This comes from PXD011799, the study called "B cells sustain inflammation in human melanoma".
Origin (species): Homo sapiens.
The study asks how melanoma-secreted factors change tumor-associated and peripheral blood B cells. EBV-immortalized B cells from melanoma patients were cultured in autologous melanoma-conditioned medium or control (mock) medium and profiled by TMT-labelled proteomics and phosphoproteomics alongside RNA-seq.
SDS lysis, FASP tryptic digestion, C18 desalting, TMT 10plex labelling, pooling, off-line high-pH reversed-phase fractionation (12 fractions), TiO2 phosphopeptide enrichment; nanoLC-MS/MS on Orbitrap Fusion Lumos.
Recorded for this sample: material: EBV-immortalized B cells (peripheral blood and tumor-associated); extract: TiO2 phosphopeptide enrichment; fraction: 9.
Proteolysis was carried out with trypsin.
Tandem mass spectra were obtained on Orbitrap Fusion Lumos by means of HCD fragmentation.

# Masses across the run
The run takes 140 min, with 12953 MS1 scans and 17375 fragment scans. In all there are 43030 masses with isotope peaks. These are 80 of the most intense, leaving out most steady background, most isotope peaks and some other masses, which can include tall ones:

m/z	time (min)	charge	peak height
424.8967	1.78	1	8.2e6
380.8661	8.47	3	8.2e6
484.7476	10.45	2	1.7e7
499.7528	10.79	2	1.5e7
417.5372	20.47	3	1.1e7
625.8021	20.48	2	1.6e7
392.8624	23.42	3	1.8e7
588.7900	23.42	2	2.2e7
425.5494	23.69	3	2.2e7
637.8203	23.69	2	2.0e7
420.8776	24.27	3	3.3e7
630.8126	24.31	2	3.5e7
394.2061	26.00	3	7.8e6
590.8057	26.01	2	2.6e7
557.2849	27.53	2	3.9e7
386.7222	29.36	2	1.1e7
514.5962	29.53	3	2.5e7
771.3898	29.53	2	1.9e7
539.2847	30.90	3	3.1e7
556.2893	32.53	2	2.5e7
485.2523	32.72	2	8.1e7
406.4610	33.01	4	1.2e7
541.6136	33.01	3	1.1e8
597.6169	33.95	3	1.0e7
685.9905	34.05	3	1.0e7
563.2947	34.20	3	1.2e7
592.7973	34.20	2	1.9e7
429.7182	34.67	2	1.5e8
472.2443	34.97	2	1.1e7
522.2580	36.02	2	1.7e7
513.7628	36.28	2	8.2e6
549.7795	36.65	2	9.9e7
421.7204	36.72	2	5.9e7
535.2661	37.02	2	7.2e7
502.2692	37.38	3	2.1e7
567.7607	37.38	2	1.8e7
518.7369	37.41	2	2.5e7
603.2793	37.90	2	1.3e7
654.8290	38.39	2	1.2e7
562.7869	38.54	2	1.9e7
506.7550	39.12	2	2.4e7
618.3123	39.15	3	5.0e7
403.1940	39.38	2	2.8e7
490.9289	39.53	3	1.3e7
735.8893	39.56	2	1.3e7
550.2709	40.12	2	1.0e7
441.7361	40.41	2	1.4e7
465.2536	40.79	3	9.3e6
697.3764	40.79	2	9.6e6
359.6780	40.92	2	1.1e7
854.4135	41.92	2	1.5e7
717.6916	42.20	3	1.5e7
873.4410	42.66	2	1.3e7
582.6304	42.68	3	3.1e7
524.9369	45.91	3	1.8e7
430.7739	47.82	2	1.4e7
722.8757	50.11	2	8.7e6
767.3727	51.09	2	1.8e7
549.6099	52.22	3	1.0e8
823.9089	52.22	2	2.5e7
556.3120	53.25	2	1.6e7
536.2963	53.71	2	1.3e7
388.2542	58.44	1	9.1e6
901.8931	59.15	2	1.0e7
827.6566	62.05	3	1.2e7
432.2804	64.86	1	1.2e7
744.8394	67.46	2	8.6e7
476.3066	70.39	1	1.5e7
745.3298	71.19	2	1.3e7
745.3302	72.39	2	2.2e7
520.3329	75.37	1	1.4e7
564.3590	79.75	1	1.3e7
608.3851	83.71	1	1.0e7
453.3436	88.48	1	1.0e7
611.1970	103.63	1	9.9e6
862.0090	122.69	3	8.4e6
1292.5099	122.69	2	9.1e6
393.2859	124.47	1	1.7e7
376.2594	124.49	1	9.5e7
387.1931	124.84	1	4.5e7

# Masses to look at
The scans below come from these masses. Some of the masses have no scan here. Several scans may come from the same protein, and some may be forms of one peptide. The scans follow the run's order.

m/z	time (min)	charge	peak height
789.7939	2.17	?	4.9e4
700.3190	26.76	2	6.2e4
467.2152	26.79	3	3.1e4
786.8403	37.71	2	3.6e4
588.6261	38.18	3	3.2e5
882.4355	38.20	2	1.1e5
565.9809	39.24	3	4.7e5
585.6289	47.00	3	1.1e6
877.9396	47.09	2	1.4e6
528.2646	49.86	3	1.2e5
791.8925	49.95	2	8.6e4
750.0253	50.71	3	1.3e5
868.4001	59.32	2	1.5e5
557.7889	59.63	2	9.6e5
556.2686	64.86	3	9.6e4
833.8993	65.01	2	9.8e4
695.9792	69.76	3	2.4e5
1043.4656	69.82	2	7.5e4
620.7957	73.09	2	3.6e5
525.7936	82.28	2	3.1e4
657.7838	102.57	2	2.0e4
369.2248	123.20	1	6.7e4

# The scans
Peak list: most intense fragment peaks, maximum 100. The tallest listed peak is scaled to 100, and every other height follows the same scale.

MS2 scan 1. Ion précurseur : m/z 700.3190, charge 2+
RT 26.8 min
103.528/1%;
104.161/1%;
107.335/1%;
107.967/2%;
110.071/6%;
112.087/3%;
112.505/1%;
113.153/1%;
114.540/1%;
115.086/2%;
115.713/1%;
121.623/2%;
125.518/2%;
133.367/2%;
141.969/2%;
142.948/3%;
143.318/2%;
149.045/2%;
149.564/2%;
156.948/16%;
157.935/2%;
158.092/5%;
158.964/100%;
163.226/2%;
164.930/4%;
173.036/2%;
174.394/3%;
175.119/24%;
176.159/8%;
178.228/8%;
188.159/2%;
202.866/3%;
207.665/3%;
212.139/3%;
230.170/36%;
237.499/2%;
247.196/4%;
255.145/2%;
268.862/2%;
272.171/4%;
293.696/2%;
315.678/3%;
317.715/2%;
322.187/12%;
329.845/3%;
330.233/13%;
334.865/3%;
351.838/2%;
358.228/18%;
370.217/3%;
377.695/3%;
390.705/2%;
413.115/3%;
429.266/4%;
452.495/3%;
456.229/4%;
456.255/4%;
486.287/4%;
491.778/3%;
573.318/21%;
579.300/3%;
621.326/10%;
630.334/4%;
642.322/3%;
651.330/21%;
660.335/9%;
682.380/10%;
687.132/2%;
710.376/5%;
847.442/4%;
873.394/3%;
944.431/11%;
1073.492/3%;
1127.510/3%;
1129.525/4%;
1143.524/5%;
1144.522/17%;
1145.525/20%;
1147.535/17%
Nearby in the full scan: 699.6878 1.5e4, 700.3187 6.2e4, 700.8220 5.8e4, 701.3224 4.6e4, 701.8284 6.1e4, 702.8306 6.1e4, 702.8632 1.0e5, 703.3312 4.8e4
Peptide call: (+229.16)-QAGSHSNS(+79.97)FR
Probability: 85%
Runners-up: (+229.16)-QAGSHS(+79.97)NSFR (15%)
The fragments leave the site open.
Protein: Receptor-type tyrosine-protein phosphatase alpha (PTPRA, P18433)
Annotation, assuming the first: 175.119 is y1+; 322.187 is y2+; 358.228 is b1+; 429.266 is b2+; 486.287 is b3+; 573.318 is b4+; 710.376 is b5+; 456.229 is b7++; 158.092 is y1-NH3+; 873.394 is y8-H3PO4+; 944.431 is y9-H3PO4+; 330.233 is a1+; 682.380 is a5+; 651.330 is precursor-H3PO4++; 110.071 is imm H; 112.087 is imm R-NH3; 230.170 is tag ion

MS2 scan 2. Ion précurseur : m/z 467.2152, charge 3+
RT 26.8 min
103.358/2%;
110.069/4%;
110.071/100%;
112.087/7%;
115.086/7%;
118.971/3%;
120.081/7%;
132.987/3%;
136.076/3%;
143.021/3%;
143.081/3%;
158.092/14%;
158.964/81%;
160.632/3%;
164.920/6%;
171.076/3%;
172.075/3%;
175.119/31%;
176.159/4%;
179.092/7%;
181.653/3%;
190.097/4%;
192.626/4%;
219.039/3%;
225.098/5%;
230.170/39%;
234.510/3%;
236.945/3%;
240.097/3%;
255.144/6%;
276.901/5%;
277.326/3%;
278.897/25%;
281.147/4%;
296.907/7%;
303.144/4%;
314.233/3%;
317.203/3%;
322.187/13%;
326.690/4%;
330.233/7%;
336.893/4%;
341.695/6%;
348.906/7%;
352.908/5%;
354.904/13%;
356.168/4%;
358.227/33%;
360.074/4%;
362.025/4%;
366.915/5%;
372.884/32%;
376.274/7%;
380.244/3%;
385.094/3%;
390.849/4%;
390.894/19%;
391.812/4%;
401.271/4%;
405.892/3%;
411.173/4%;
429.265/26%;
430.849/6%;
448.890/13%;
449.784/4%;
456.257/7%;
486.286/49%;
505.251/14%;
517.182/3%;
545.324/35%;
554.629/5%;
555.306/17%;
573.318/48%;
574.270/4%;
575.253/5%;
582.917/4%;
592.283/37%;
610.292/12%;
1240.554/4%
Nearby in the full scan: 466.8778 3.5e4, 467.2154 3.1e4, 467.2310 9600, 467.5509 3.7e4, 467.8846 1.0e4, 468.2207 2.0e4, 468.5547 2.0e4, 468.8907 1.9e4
Same neutral mass as scan 1, at another charge and at about the same time. The peaks in common include scan 1's b1+, b2+, b3+, b4+, y1+ and y2+.
Peptide call: (+229.16)-QAGSHSNS(+79.97)FR
Probability: 95%
Protein: Receptor-type tyrosine-protein phosphatase alpha (PTPRA, P18433)
Annotation: 175.119 is y1+; 322.187 is y2+; 358.227 is b1+; 429.265 is b2+; 486.286 is b3+; 573.318 is b4+; 158.092 is y1-NH3+; 505.251 is y4-H3PO4+; 592.283 is y5-H3PO4+; 555.306 is b4-H2O+; 330.233 is a1+; 401.271 is a2+; 545.324 is a4+; 225.098 is int. SH; 110.071 is imm H; 112.087 is imm R-NH3; 120.081 is imm F; 230.170 is tag ion

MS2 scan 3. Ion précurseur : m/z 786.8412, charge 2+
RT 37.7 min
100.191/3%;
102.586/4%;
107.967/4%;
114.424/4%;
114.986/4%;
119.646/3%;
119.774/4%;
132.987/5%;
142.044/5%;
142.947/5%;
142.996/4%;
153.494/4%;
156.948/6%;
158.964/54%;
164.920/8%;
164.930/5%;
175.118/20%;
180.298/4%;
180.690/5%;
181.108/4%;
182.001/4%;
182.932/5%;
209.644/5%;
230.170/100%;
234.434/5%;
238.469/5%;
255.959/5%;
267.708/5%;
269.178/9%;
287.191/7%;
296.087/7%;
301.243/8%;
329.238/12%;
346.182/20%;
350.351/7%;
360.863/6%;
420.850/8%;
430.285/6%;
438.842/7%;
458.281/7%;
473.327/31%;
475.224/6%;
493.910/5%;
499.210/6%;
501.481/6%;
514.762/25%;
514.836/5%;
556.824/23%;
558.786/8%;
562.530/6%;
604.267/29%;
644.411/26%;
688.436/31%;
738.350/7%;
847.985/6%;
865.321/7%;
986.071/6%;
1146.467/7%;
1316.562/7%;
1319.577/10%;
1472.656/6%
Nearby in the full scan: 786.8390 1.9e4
Peptide call: (+229.16)-VETQS(+79.97)DEENGR
Probability: 55%
Runners-up: (+229.16)-VET(+79.97)QSDEENGR (40%)
The fragments leave the site open.
Protein: DNA-binding protein Ikaros (IKZF1, Q13422)
Annotation, assuming the first: 175.118 is y1+; 346.182 is y3+; 475.224 is y4+; 604.267 is y5+; 329.238 is b1+; 458.281 is b2+; 1146.467 is y10-H3PO4+; 301.243 is a1+; 430.285 is a2+; 230.170 is tag ion

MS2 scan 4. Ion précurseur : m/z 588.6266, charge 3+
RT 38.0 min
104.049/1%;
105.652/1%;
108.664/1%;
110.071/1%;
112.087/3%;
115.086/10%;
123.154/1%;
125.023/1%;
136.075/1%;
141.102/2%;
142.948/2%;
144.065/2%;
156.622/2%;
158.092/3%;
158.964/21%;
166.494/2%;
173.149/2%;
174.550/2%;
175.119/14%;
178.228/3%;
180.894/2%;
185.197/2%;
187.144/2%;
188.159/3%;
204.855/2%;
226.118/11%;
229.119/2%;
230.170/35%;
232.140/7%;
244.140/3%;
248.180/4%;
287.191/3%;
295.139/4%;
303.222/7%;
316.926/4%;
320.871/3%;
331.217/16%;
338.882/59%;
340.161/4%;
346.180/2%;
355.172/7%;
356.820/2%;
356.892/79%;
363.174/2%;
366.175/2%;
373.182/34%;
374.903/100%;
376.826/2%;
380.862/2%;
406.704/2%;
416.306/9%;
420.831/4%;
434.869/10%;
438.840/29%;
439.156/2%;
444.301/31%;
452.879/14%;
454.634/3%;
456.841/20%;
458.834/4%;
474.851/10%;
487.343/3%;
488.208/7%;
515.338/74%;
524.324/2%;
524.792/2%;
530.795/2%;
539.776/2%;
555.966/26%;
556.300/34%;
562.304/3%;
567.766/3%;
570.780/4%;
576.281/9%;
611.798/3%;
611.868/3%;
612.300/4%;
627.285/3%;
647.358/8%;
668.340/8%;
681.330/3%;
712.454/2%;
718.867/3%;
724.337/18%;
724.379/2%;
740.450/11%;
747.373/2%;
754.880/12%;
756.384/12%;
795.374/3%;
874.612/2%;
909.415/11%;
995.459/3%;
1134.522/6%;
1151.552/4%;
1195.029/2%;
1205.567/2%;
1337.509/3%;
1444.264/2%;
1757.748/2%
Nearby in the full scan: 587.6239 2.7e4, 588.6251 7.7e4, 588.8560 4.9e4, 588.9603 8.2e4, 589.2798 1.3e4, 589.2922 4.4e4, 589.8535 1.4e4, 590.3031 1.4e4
Peptide call: (+229.16)-TIAPQNAPRDES(+79.97)R
Probability: 99%
Protein: Bcl-2-associated transcription factor 1 (BCLAF1, Q9NYF8)
Annotation: 175.119 is y1+; 331.217 is b1+; 444.301 is b2+; 515.338 is b3+; 740.450 is b5+; 647.358 is b10++; 795.374 is b12++; 158.092 is y1-NH3+; 244.140 is y2-H3PO4+; 373.182 is y3-H3PO4+; 488.208 is y4-H3PO4+; 406.704 is y7-H3PO4++; 1151.552 is y10-H3PO4+; 576.281 is y10-H3PO4++; 611.798 is y11-H3PO4++; 668.340 is y12-H3PO4++; 303.222 is a1+; 416.306 is a2+; 487.343 is a3+; 712.454 is a5+; 555.966 is precursor-H3PO4+++; 340.161 is int. PQN; 112.087 is imm R-NH3; 230.170 is tag ion; 556.300 is precursor-H3PO4+++ iso1; 612.300 is y11-H3PO4++ iso1

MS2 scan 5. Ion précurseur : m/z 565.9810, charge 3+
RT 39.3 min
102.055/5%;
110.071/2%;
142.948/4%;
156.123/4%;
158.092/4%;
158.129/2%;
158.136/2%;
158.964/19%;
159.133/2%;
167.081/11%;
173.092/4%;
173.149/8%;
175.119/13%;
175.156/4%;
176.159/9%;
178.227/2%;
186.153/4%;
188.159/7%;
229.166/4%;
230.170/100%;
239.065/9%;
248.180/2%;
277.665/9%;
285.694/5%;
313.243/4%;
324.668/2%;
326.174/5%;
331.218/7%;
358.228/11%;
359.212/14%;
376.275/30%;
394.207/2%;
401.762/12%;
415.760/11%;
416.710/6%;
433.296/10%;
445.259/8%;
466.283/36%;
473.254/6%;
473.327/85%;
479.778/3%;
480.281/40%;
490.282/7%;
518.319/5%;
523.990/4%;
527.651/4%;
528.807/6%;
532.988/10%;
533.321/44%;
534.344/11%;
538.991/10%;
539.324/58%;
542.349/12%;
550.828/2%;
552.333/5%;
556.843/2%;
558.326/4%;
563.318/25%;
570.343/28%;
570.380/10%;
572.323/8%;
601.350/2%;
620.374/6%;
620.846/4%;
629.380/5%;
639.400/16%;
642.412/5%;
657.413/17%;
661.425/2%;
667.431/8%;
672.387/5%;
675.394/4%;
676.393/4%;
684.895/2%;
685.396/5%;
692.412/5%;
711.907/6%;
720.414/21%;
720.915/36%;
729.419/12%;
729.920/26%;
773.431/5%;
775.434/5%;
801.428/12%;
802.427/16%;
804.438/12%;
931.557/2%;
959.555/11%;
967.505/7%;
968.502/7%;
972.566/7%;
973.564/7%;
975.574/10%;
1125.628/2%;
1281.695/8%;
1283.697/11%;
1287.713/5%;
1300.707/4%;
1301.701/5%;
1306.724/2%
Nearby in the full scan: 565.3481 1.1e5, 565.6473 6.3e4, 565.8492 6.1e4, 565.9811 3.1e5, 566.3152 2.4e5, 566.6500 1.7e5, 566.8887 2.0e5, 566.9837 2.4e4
Peptide call: (+229.16)-ENK(+229.16)EPS(+79.97)PK(+229.16)
Probability: 99%
Protein: Unconventional myosin-IXa (MYO9A, B2RTY4)
Annotation: 376.275 is y1+; 473.327 is y2+; 359.212 is b1+; 473.254 is b2+; 415.760 is b3++; 959.555 is b4+; 480.281 is b4++; 528.807 is b5++; 542.349 is y3-H3PO4+; 639.400 is y4-H3PO4+; 620.374 is y7-H3PO4++; 1125.628 is b6-H3PO4+; 563.318 is b6-H3PO4++; 331.218 is a1+; 445.259 is a2+; 931.557 is a4+; 533.321 is precursor-H3PO4+++; 601.350 is int. NK(+229.16)E; 102.055 is imm E; 230.170 is tag ion

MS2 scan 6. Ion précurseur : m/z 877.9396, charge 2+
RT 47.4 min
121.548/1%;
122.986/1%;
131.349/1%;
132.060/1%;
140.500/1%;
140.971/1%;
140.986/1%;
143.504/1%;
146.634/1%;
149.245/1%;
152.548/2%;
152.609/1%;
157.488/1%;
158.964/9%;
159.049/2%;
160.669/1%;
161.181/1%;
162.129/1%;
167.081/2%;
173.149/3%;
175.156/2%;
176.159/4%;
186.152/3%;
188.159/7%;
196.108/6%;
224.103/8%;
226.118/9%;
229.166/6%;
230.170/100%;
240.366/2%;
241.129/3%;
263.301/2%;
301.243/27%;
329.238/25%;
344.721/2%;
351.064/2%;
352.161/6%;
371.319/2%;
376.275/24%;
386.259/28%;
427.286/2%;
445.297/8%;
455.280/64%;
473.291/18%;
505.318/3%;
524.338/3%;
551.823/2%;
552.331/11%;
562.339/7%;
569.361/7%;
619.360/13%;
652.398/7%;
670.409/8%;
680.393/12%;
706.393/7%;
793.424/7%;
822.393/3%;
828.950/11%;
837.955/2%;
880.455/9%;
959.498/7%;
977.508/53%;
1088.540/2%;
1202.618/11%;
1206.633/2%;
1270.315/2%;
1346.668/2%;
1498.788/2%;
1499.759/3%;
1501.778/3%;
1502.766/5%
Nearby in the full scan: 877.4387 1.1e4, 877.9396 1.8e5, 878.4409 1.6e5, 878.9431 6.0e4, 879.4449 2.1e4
Peptide call: (+229.16)-VGS(+79.97)PQPSSSGGEK(+229.16)
Probability: 99%
Protein: ATP-dependent DNA helicase Q4 (RECQL4, O94761)
Annotation: 376.275 is y1+; 505.318 is y2+; 562.339 is y3+; 619.360 is y4+; 706.393 is y5+; 793.424 is y6+; 880.455 is y7+; 977.508 is y8+; 1202.618 is y10+; 329.238 is b1+; 386.259 is b2+; 959.498 is y8-H2O+; 1088.540 is y9-NH3+; 455.280 is b3-H3PO4+; 552.331 is b4-H3PO4+; 680.393 is b5-H3PO4+; 301.243 is a1+; 828.950 is precursor-H3PO4++; 226.118 is int. PQ; 230.170 is tag ion

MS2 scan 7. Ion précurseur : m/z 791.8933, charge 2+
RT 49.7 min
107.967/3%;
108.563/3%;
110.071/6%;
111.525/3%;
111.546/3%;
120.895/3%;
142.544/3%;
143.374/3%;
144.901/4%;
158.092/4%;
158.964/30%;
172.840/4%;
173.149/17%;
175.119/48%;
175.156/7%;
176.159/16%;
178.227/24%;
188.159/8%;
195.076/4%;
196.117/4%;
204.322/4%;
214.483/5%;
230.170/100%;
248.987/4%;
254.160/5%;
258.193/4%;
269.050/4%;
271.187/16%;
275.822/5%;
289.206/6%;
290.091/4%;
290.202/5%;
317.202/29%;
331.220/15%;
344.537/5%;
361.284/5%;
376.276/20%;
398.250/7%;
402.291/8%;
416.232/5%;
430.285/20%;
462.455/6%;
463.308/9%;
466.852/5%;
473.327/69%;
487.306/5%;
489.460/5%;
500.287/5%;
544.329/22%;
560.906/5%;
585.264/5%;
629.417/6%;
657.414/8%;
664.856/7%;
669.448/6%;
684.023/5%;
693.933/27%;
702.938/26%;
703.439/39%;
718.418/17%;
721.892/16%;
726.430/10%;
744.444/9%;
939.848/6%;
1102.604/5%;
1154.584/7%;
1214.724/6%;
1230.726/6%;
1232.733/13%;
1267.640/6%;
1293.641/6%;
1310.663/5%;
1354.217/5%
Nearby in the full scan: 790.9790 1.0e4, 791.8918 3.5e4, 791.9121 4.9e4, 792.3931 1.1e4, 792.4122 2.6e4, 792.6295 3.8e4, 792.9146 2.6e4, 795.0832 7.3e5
Peptide call: (+229.16)-SLGGISPS(+79.97)EDRR
Probability: 95%
Protein: Unconventional myosin-IXa (MYO9A, B2RTY4)
Annotation: 175.119 is y1+; 331.220 is y2+; 317.202 is b1+; 430.285 is b2+; 487.306 is b3+; 544.329 is b4+; 657.414 is b5+; 744.444 is b6+; 158.092 is y1-NH3+; 726.430 is b6-H2O+; 1154.584 is b10-H3PO4+; 289.206 is a1+; 402.291 is a2+; 629.417 is a5+; 230.170 is tag ion

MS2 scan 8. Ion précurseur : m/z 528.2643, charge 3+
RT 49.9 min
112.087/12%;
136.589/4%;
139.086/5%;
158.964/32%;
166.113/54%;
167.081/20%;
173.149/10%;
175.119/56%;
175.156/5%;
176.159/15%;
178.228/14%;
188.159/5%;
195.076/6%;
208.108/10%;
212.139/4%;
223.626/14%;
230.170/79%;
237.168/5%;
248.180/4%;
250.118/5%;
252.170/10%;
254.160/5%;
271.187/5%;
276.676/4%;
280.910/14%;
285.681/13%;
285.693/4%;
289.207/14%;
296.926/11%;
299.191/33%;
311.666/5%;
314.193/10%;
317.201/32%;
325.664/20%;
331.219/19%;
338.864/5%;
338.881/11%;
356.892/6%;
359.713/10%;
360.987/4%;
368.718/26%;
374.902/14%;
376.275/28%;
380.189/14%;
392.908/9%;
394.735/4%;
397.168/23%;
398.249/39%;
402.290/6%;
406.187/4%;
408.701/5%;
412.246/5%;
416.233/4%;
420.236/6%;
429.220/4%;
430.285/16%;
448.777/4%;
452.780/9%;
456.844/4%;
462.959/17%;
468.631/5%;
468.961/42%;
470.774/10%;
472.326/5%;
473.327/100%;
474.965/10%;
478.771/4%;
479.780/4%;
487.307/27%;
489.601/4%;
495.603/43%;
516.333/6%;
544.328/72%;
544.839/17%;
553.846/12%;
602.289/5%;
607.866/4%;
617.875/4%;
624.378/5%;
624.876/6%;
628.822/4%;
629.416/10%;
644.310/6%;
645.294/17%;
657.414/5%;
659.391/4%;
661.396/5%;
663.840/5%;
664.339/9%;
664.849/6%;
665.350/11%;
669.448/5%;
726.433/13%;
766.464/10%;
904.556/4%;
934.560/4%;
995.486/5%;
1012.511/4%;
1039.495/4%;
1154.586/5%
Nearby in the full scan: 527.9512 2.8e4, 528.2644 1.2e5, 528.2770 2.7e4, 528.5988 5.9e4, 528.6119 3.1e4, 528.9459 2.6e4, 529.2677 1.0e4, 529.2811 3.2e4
Same neutral mass as scan 7, in a different charge state and at about the same time. A modification may sit on another residue here, which would move the fragments between the two sites. Shared peaks include that scan's b1+, b2+, b3+, b4+, b5+, y1+ and y2+.
Peptide call: (+229.16)-SLGGIS(+79.97)PSEDRR
Probability: 99%
Protein: Unconventional myosin-IXa (MYO9A, B2RTY4)
Annotation: 175.119 is y1+; 331.219 is y2+; 166.113 is y2++; 223.626 is y3++; 380.189 is y6++; 317.201 is b1+; 430.285 is b2+; 487.307 is b3+; 544.328 is b4+; 657.414 is b5+; 314.193 is y2-NH3+; 429.220 is y3-NH3+; 644.310 is y5-H2O+; 645.294 is y5-NH3+; 726.433 is b6-H3PO4+; 1154.586 is b10-H3PO4+; 289.207 is a1+; 402.290 is a2+; 516.333 is a4+; 629.416 is a5+; 495.603 is precursor-H3PO4+++; 112.087 is imm R-NH3; 230.170 is tag ion

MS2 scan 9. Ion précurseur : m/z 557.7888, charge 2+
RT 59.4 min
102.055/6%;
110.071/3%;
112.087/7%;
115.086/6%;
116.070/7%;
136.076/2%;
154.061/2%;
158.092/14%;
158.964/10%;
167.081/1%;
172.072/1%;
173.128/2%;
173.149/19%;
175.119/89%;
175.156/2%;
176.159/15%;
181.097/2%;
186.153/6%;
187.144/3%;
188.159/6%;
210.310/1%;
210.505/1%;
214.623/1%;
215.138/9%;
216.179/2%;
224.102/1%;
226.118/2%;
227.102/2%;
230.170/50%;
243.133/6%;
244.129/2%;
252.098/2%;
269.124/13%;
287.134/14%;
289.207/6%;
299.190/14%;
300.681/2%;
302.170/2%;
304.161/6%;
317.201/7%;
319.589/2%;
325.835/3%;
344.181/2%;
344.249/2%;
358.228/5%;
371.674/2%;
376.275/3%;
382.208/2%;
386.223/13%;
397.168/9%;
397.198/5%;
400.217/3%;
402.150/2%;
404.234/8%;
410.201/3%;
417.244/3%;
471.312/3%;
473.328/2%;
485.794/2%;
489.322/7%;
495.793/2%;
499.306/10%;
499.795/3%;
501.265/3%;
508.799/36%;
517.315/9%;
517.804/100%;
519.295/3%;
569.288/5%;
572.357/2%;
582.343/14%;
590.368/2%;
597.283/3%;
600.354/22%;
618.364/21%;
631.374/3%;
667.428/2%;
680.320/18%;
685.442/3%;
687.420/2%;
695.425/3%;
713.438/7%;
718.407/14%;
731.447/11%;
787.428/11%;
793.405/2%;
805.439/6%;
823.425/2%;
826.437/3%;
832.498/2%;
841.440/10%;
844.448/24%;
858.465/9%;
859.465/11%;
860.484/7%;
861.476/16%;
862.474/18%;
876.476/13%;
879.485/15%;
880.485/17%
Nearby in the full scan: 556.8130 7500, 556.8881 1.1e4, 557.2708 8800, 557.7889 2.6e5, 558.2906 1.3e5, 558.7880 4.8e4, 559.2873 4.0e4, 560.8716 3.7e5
Peptide call: (+229.16)-S(+79.97)SITLER
Probability: 98%
Protein: Tyrosine-protein kinase Fgr (FGR, P09769)
Annotation: 175.119 is y1+; 304.161 is y2+; 417.244 is y3+; 631.374 is y5+; 718.407 is y6+; 397.168 is b1+; 597.283 is b3+; 158.092 is y1-NH3+; 287.134 is y2-NH3+; 400.217 is y3-NH3+; 501.265 is y4-NH3+; 386.223 is b2-H3PO4+; 499.306 is b3-H3PO4+; 600.354 is b4-H3PO4+; 680.320 is b4-H2O+; 713.438 is b5-H3PO4+; 793.405 is b5-H2O+; 569.288 is a3+; 508.799 is precursor-H3PO4++; 302.170 is int. SIT; 344.181 is int. TLE; 102.055 is imm E; 112.087 is imm R-NH3; 230.170 is tag ion

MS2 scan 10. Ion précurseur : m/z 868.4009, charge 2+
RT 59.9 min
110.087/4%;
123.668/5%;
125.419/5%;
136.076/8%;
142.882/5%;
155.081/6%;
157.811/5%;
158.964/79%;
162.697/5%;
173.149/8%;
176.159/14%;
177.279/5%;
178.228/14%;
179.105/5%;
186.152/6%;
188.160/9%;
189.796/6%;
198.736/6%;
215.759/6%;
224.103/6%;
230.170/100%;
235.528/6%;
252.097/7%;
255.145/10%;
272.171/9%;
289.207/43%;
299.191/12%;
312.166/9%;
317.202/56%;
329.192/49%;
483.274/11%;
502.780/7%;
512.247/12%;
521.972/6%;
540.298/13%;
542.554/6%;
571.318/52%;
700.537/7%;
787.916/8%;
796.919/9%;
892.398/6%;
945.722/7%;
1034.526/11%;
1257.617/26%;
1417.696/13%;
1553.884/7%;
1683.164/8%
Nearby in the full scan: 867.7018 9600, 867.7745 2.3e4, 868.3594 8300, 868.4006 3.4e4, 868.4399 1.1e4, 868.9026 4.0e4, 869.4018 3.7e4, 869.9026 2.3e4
Peptide call: (+229.16)-SPS(+79.97)GPPAM(+15.99)DLEGPR
Probability: 80%
Runners-up: (+229.16)-S(+79.97)PSGPPAM(+15.99)DLEGPR (10%)
The fragments leave the site open.
Protein: Amyloid-beta A4 precursor protein-binding family A member 3 (APBA3, O96018)
Annotation, assuming the first: 272.171 is y2+; 329.192 is y3+; 571.318 is y5+; 317.202 is b1+; 255.145 is y2-NH3+; 312.166 is y3-NH3+; 1034.526 is y10-CH4SO+; 483.274 is b3-H3PO4+; 540.298 is b4-H3PO4+; 289.207 is a1+; 230.170 is tag ion

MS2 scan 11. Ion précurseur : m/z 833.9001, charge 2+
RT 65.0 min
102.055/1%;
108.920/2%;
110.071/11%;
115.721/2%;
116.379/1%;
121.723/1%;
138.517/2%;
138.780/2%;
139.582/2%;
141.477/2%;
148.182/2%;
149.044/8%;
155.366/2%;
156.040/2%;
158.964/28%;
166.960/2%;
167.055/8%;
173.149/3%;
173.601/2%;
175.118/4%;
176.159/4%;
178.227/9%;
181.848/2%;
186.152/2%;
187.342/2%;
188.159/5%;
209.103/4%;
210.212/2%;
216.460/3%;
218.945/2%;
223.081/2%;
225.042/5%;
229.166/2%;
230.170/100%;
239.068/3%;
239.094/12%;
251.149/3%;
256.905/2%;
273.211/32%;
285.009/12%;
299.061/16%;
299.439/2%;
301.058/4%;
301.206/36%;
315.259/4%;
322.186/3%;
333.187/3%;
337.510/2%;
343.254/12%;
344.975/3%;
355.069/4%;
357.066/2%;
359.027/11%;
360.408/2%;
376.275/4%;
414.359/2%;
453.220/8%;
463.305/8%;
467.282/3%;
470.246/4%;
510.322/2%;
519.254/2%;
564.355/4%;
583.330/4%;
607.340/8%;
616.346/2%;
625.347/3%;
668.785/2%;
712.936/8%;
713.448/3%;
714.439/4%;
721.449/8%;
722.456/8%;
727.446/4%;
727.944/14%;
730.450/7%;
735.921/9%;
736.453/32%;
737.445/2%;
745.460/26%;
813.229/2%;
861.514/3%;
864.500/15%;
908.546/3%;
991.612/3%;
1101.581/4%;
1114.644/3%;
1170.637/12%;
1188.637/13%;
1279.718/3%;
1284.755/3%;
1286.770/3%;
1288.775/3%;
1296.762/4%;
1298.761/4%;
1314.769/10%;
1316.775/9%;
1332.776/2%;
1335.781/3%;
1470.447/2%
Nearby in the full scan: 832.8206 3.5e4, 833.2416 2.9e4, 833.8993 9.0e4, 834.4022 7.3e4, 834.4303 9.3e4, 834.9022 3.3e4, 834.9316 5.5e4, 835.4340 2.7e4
Peptide call: (+229.16)-APS(+79.97)AS(+79.97)PLALHASR
Probability: 99%
Protein: MICAL-like protein 1 (MICALL1, Q8N3F8)
Annotation: 175.118 is y1+; 333.187 is y3+; 470.246 is y4+; 583.330 is y5+; 864.500 is y8+; 301.206 is b1+; 453.220 is y4-NH3+; 467.282 is b3-H3PO4+; 273.211 is a1+; 110.071 is imm H; 230.170 is tag ion

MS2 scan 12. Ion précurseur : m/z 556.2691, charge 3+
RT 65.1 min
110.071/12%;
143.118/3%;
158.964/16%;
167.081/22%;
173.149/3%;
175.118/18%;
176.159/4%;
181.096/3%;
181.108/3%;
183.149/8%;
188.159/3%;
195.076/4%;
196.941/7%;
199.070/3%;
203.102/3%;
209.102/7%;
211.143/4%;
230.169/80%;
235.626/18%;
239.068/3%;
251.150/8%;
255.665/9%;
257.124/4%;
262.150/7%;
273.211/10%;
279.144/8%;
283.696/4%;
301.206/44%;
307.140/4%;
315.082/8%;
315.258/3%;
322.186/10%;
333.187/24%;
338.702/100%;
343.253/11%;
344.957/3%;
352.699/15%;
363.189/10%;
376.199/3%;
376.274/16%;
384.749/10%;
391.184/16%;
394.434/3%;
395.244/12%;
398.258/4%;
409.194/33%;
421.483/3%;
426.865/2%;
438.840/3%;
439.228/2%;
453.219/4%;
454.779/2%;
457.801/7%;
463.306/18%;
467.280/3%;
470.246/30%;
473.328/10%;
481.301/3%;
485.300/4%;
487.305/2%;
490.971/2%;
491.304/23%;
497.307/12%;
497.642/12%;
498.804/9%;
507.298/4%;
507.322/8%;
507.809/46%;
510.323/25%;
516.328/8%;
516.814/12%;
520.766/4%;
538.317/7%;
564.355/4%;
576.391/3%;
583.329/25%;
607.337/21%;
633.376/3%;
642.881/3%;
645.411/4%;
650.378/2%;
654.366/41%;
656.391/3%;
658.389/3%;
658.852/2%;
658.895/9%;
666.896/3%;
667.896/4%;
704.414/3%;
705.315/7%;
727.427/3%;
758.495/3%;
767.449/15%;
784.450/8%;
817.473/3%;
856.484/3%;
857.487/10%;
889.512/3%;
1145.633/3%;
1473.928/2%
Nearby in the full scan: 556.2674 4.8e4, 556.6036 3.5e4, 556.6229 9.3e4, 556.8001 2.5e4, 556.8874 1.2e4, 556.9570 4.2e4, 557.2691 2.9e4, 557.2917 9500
Same neutral mass as scan 11, at another charge and at about the same time. The peaks in common include that scan's b1+, y1+, y3+, y4+ and y5+.
Peptide call: (+229.16)-APS(+79.97)AS(+79.97)PLALHASR
Probability: 99%
Protein: MICAL-like protein 1 (MICALL1, Q8N3F8)
Annotation: 175.118 is y1+; 262.150 is y2+; 333.187 is y3+; 470.246 is y4+; 235.626 is y4++; 583.329 is y5+; 654.366 is y6+; 767.449 is y7+; 301.206 is b1+; 398.258 is b2+; 453.219 is y4-NH3+; 467.280 is b3-H3PO4+; 538.317 is b4-H3PO4+; 705.315 is b5-H3PO4+; 273.211 is a1+; 322.186 is int. ALH; 110.071 is imm H; 230.169 is tag ion

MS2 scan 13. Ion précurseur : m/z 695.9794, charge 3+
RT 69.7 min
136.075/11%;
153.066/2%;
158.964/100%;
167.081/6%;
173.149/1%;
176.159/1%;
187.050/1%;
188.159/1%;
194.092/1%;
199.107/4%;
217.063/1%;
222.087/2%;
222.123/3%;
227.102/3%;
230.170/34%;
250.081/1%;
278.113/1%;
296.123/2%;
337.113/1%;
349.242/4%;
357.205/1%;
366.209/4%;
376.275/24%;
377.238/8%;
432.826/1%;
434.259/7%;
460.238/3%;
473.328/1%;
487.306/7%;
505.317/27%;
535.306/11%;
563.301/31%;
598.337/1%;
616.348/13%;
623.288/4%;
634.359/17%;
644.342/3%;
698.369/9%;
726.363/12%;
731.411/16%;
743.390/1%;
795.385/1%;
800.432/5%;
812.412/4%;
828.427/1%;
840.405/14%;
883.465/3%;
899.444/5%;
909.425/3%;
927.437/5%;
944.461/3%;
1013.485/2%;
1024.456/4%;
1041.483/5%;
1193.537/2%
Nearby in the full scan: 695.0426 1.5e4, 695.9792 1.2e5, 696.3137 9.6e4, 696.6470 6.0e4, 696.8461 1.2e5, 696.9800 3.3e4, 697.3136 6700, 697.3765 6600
Peptide call: (+229.16)-FGEYNSNM(+15.99)S(+79.97)PEEK(+229.16)
Probability: 99%
Protein: Nucleolar protein 14 (NOP14, P78316)
Annotation: 376.275 is y1+; 505.317 is y2+; 634.359 is y3+; 731.411 is y4+; 366.209 is y4++; 377.238 is b1+; 434.259 is b2+; 563.301 is b3+; 726.363 is b4+; 840.405 is b5+; 927.437 is b6+; 1041.483 is b7+; 487.306 is y2-H2O+; 616.348 is y3-H2O+; 357.205 is y4-H2O++; 800.432 is y5-H3PO4+; 909.425 is b6-H2O+; 1024.456 is b7-NH3+; 349.242 is a1+; 535.306 is a3+; 698.369 is a4+; 812.412 is a5+; 899.444 is a6+; 1013.485 is a7+; 199.107 is int. PE-CO; 227.102 is int. PE; 278.113 is int. YN; 136.075 is imm Y; 230.170 is tag ion

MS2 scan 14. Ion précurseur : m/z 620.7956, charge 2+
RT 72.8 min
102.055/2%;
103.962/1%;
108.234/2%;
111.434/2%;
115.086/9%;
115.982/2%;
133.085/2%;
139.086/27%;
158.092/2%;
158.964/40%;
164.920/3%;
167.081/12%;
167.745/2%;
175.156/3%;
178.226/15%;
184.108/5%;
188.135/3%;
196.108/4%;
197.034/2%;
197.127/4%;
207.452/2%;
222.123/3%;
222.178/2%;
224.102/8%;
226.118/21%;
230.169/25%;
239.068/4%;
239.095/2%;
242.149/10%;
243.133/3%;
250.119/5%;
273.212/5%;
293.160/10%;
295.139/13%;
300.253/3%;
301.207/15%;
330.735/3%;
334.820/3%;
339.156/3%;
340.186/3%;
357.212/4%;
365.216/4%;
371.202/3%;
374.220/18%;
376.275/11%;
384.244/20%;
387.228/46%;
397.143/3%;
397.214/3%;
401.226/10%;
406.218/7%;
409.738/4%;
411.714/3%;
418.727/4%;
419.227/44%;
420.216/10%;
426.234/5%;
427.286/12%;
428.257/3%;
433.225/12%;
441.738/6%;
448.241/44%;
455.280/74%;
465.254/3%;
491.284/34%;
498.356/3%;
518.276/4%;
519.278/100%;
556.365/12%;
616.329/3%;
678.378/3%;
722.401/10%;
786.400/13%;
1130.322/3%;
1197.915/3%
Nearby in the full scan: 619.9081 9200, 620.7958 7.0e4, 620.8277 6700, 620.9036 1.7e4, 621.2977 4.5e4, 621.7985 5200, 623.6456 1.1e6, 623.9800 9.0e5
Peptide call: (+229.16)-AM(+15.99)APTS(+79.97)PQI
Probability: 95%
Protein: Large ribosomal subunit protein bL9m (MRPL9, Q9BYD2)
Annotation: 357.212 is y3+; 301.207 is b1+; 448.241 is b2+; 519.278 is b3+; 616.329 is b4+; 242.149 is y2-H2O+; 243.133 is y2-NH3+; 340.186 is y3-NH3+; 426.234 is y4-H3PO4+; 384.244 is b2-CH4SO+; 455.280 is b3-CH4SO+; 786.400 is b6-H3PO4+; 273.212 is a1+; 491.284 is a3+; 230.169 is tag ion

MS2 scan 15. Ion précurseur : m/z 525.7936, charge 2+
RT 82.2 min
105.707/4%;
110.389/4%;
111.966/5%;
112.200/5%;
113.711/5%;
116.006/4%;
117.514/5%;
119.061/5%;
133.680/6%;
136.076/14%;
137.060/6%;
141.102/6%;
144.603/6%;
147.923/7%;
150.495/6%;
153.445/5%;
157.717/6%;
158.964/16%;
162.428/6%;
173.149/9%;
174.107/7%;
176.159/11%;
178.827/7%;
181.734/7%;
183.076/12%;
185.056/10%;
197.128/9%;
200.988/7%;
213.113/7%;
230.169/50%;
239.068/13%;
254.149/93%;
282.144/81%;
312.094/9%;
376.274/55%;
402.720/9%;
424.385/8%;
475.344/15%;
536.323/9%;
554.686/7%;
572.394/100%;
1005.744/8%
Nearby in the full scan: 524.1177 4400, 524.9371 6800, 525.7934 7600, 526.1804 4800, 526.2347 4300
Peptide call: (+42.01)-AS(+79.97)VVPVK(+229.16)
Probability: 99%
Protein: Isoform 2 of ATP synthase F(0) complex subunit f, mitochondrial (ATP5MF, P56134-2)
Annotation: 376.274 is y1+; 475.344 is y2+; 572.394 is y3+; 183.076 is b2-H3PO4+; 282.144 is b3-H3PO4+; 230.169 is tag ion

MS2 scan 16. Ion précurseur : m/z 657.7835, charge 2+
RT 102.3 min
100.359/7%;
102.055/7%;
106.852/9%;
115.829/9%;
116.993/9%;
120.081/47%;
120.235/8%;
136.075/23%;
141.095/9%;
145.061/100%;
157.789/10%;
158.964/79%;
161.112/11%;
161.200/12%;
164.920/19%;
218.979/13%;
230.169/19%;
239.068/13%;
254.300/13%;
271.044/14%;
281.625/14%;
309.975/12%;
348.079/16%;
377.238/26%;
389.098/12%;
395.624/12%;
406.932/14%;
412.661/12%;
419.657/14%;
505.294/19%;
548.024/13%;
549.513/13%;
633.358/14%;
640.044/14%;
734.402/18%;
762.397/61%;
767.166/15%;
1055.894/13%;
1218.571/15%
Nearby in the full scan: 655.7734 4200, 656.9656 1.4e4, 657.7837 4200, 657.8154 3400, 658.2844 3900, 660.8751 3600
Peptide call: (+229.16)-FQQEYFGS(+79.97)
Probability: 90%
Runners-up: (+229.16)-FQQEY(+79.97)FGS (5%)
The fragments leave the site open.
Protein: Active regulator of SIRT1 (RPS19BP1, Q86WX3)
Annotation, assuming the first: 377.238 is b1+; 505.294 is b2+; 633.358 is b3+; 762.397 is b4+; 145.061 is y2-H3PO4+; 734.402 is a4+; 102.055 is imm E; 120.081 is imm F; 136.075 is imm Y; 230.169 is tag ion

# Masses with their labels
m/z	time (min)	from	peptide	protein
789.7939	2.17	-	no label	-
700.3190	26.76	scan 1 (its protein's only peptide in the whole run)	(+229.16)-QAGSHSNS(+79.97)FR (site uncertain)	PTPRA (rests on one peptide)
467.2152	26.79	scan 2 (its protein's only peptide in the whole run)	(+229.16)-QAGSHSNS(+79.97)FR	PTPRA (rests on one peptide)
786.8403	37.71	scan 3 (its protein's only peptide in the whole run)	(+229.16)-VETQS(+79.97)DEENGR (site uncertain)	IKZF1 (rests on one peptide)
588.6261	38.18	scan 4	(+229.16)-TIAPQNAPRDES(+79.97)R	BCLAF1
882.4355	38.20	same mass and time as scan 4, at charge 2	(+229.16)-TIAPQNAPRDES(+79.97)R	BCLAF1
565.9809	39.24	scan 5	(+229.16)-ENK(+229.16)EPS(+79.97)PK(+229.16)	MYO9A
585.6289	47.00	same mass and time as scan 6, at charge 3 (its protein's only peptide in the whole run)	(+229.16)-VGS(+79.97)PQPSSSGGEK(+229.16)	RECQL4 (rests on one peptide)
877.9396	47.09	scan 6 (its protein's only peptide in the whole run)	(+229.16)-VGS(+79.97)PQPSSSGGEK(+229.16)	RECQL4 (rests on one peptide)
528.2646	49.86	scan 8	(+229.16)-SLGGIS(+79.97)PSEDRR	MYO9A
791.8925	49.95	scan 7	(+229.16)-SLGGISPS(+79.97)EDRR	MYO9A
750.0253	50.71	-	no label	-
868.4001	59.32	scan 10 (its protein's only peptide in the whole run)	(+229.16)-SPS(+79.97)GPPAM(+15.99)DLEGPR (site uncertain)	APBA3 (rests on one peptide)
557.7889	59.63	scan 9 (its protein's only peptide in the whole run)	(+229.16)-S(+79.97)SITLER	FGR (rests on one peptide)
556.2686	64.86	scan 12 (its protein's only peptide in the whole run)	(+229.16)-APS(+79.97)AS(+79.97)PLALHASR	MICALL1 (rests on one peptide)
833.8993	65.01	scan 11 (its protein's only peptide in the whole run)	(+229.16)-APS(+79.97)AS(+79.97)PLALHASR	MICALL1 (rests on one peptide)
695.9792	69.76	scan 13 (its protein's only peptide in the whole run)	(+229.16)-FGEYNSNM(+15.99)S(+79.97)PEEK(+229.16)	NOP14 (rests on one peptide)
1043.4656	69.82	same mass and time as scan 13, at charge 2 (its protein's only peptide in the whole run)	(+229.16)-FGEYNSNM(+15.99)S(+79.97)PEEK(+229.16)	NOP14 (rests on one peptide)
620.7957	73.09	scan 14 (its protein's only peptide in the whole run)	(+229.16)-AM(+15.99)APTS(+79.97)PQI	MRPL9 (rests on one peptide)
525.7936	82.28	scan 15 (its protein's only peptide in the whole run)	(+42.01)-AS(+79.97)VVPVK(+229.16)	ATP5MF (rests on one peptide)
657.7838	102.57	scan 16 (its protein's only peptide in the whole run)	(+229.16)-FQQEYFGS(+79.97) (site uncertain)	RPS19BP1 (rests on one peptide)
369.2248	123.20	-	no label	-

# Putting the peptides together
- Scans 5, 7 and 8: 2 peptides of Unconventional myosin-IXa (MYO9A, B2RTY4). These scans cover residues 1294-1305 and 1824-1831 of its 2548 residues.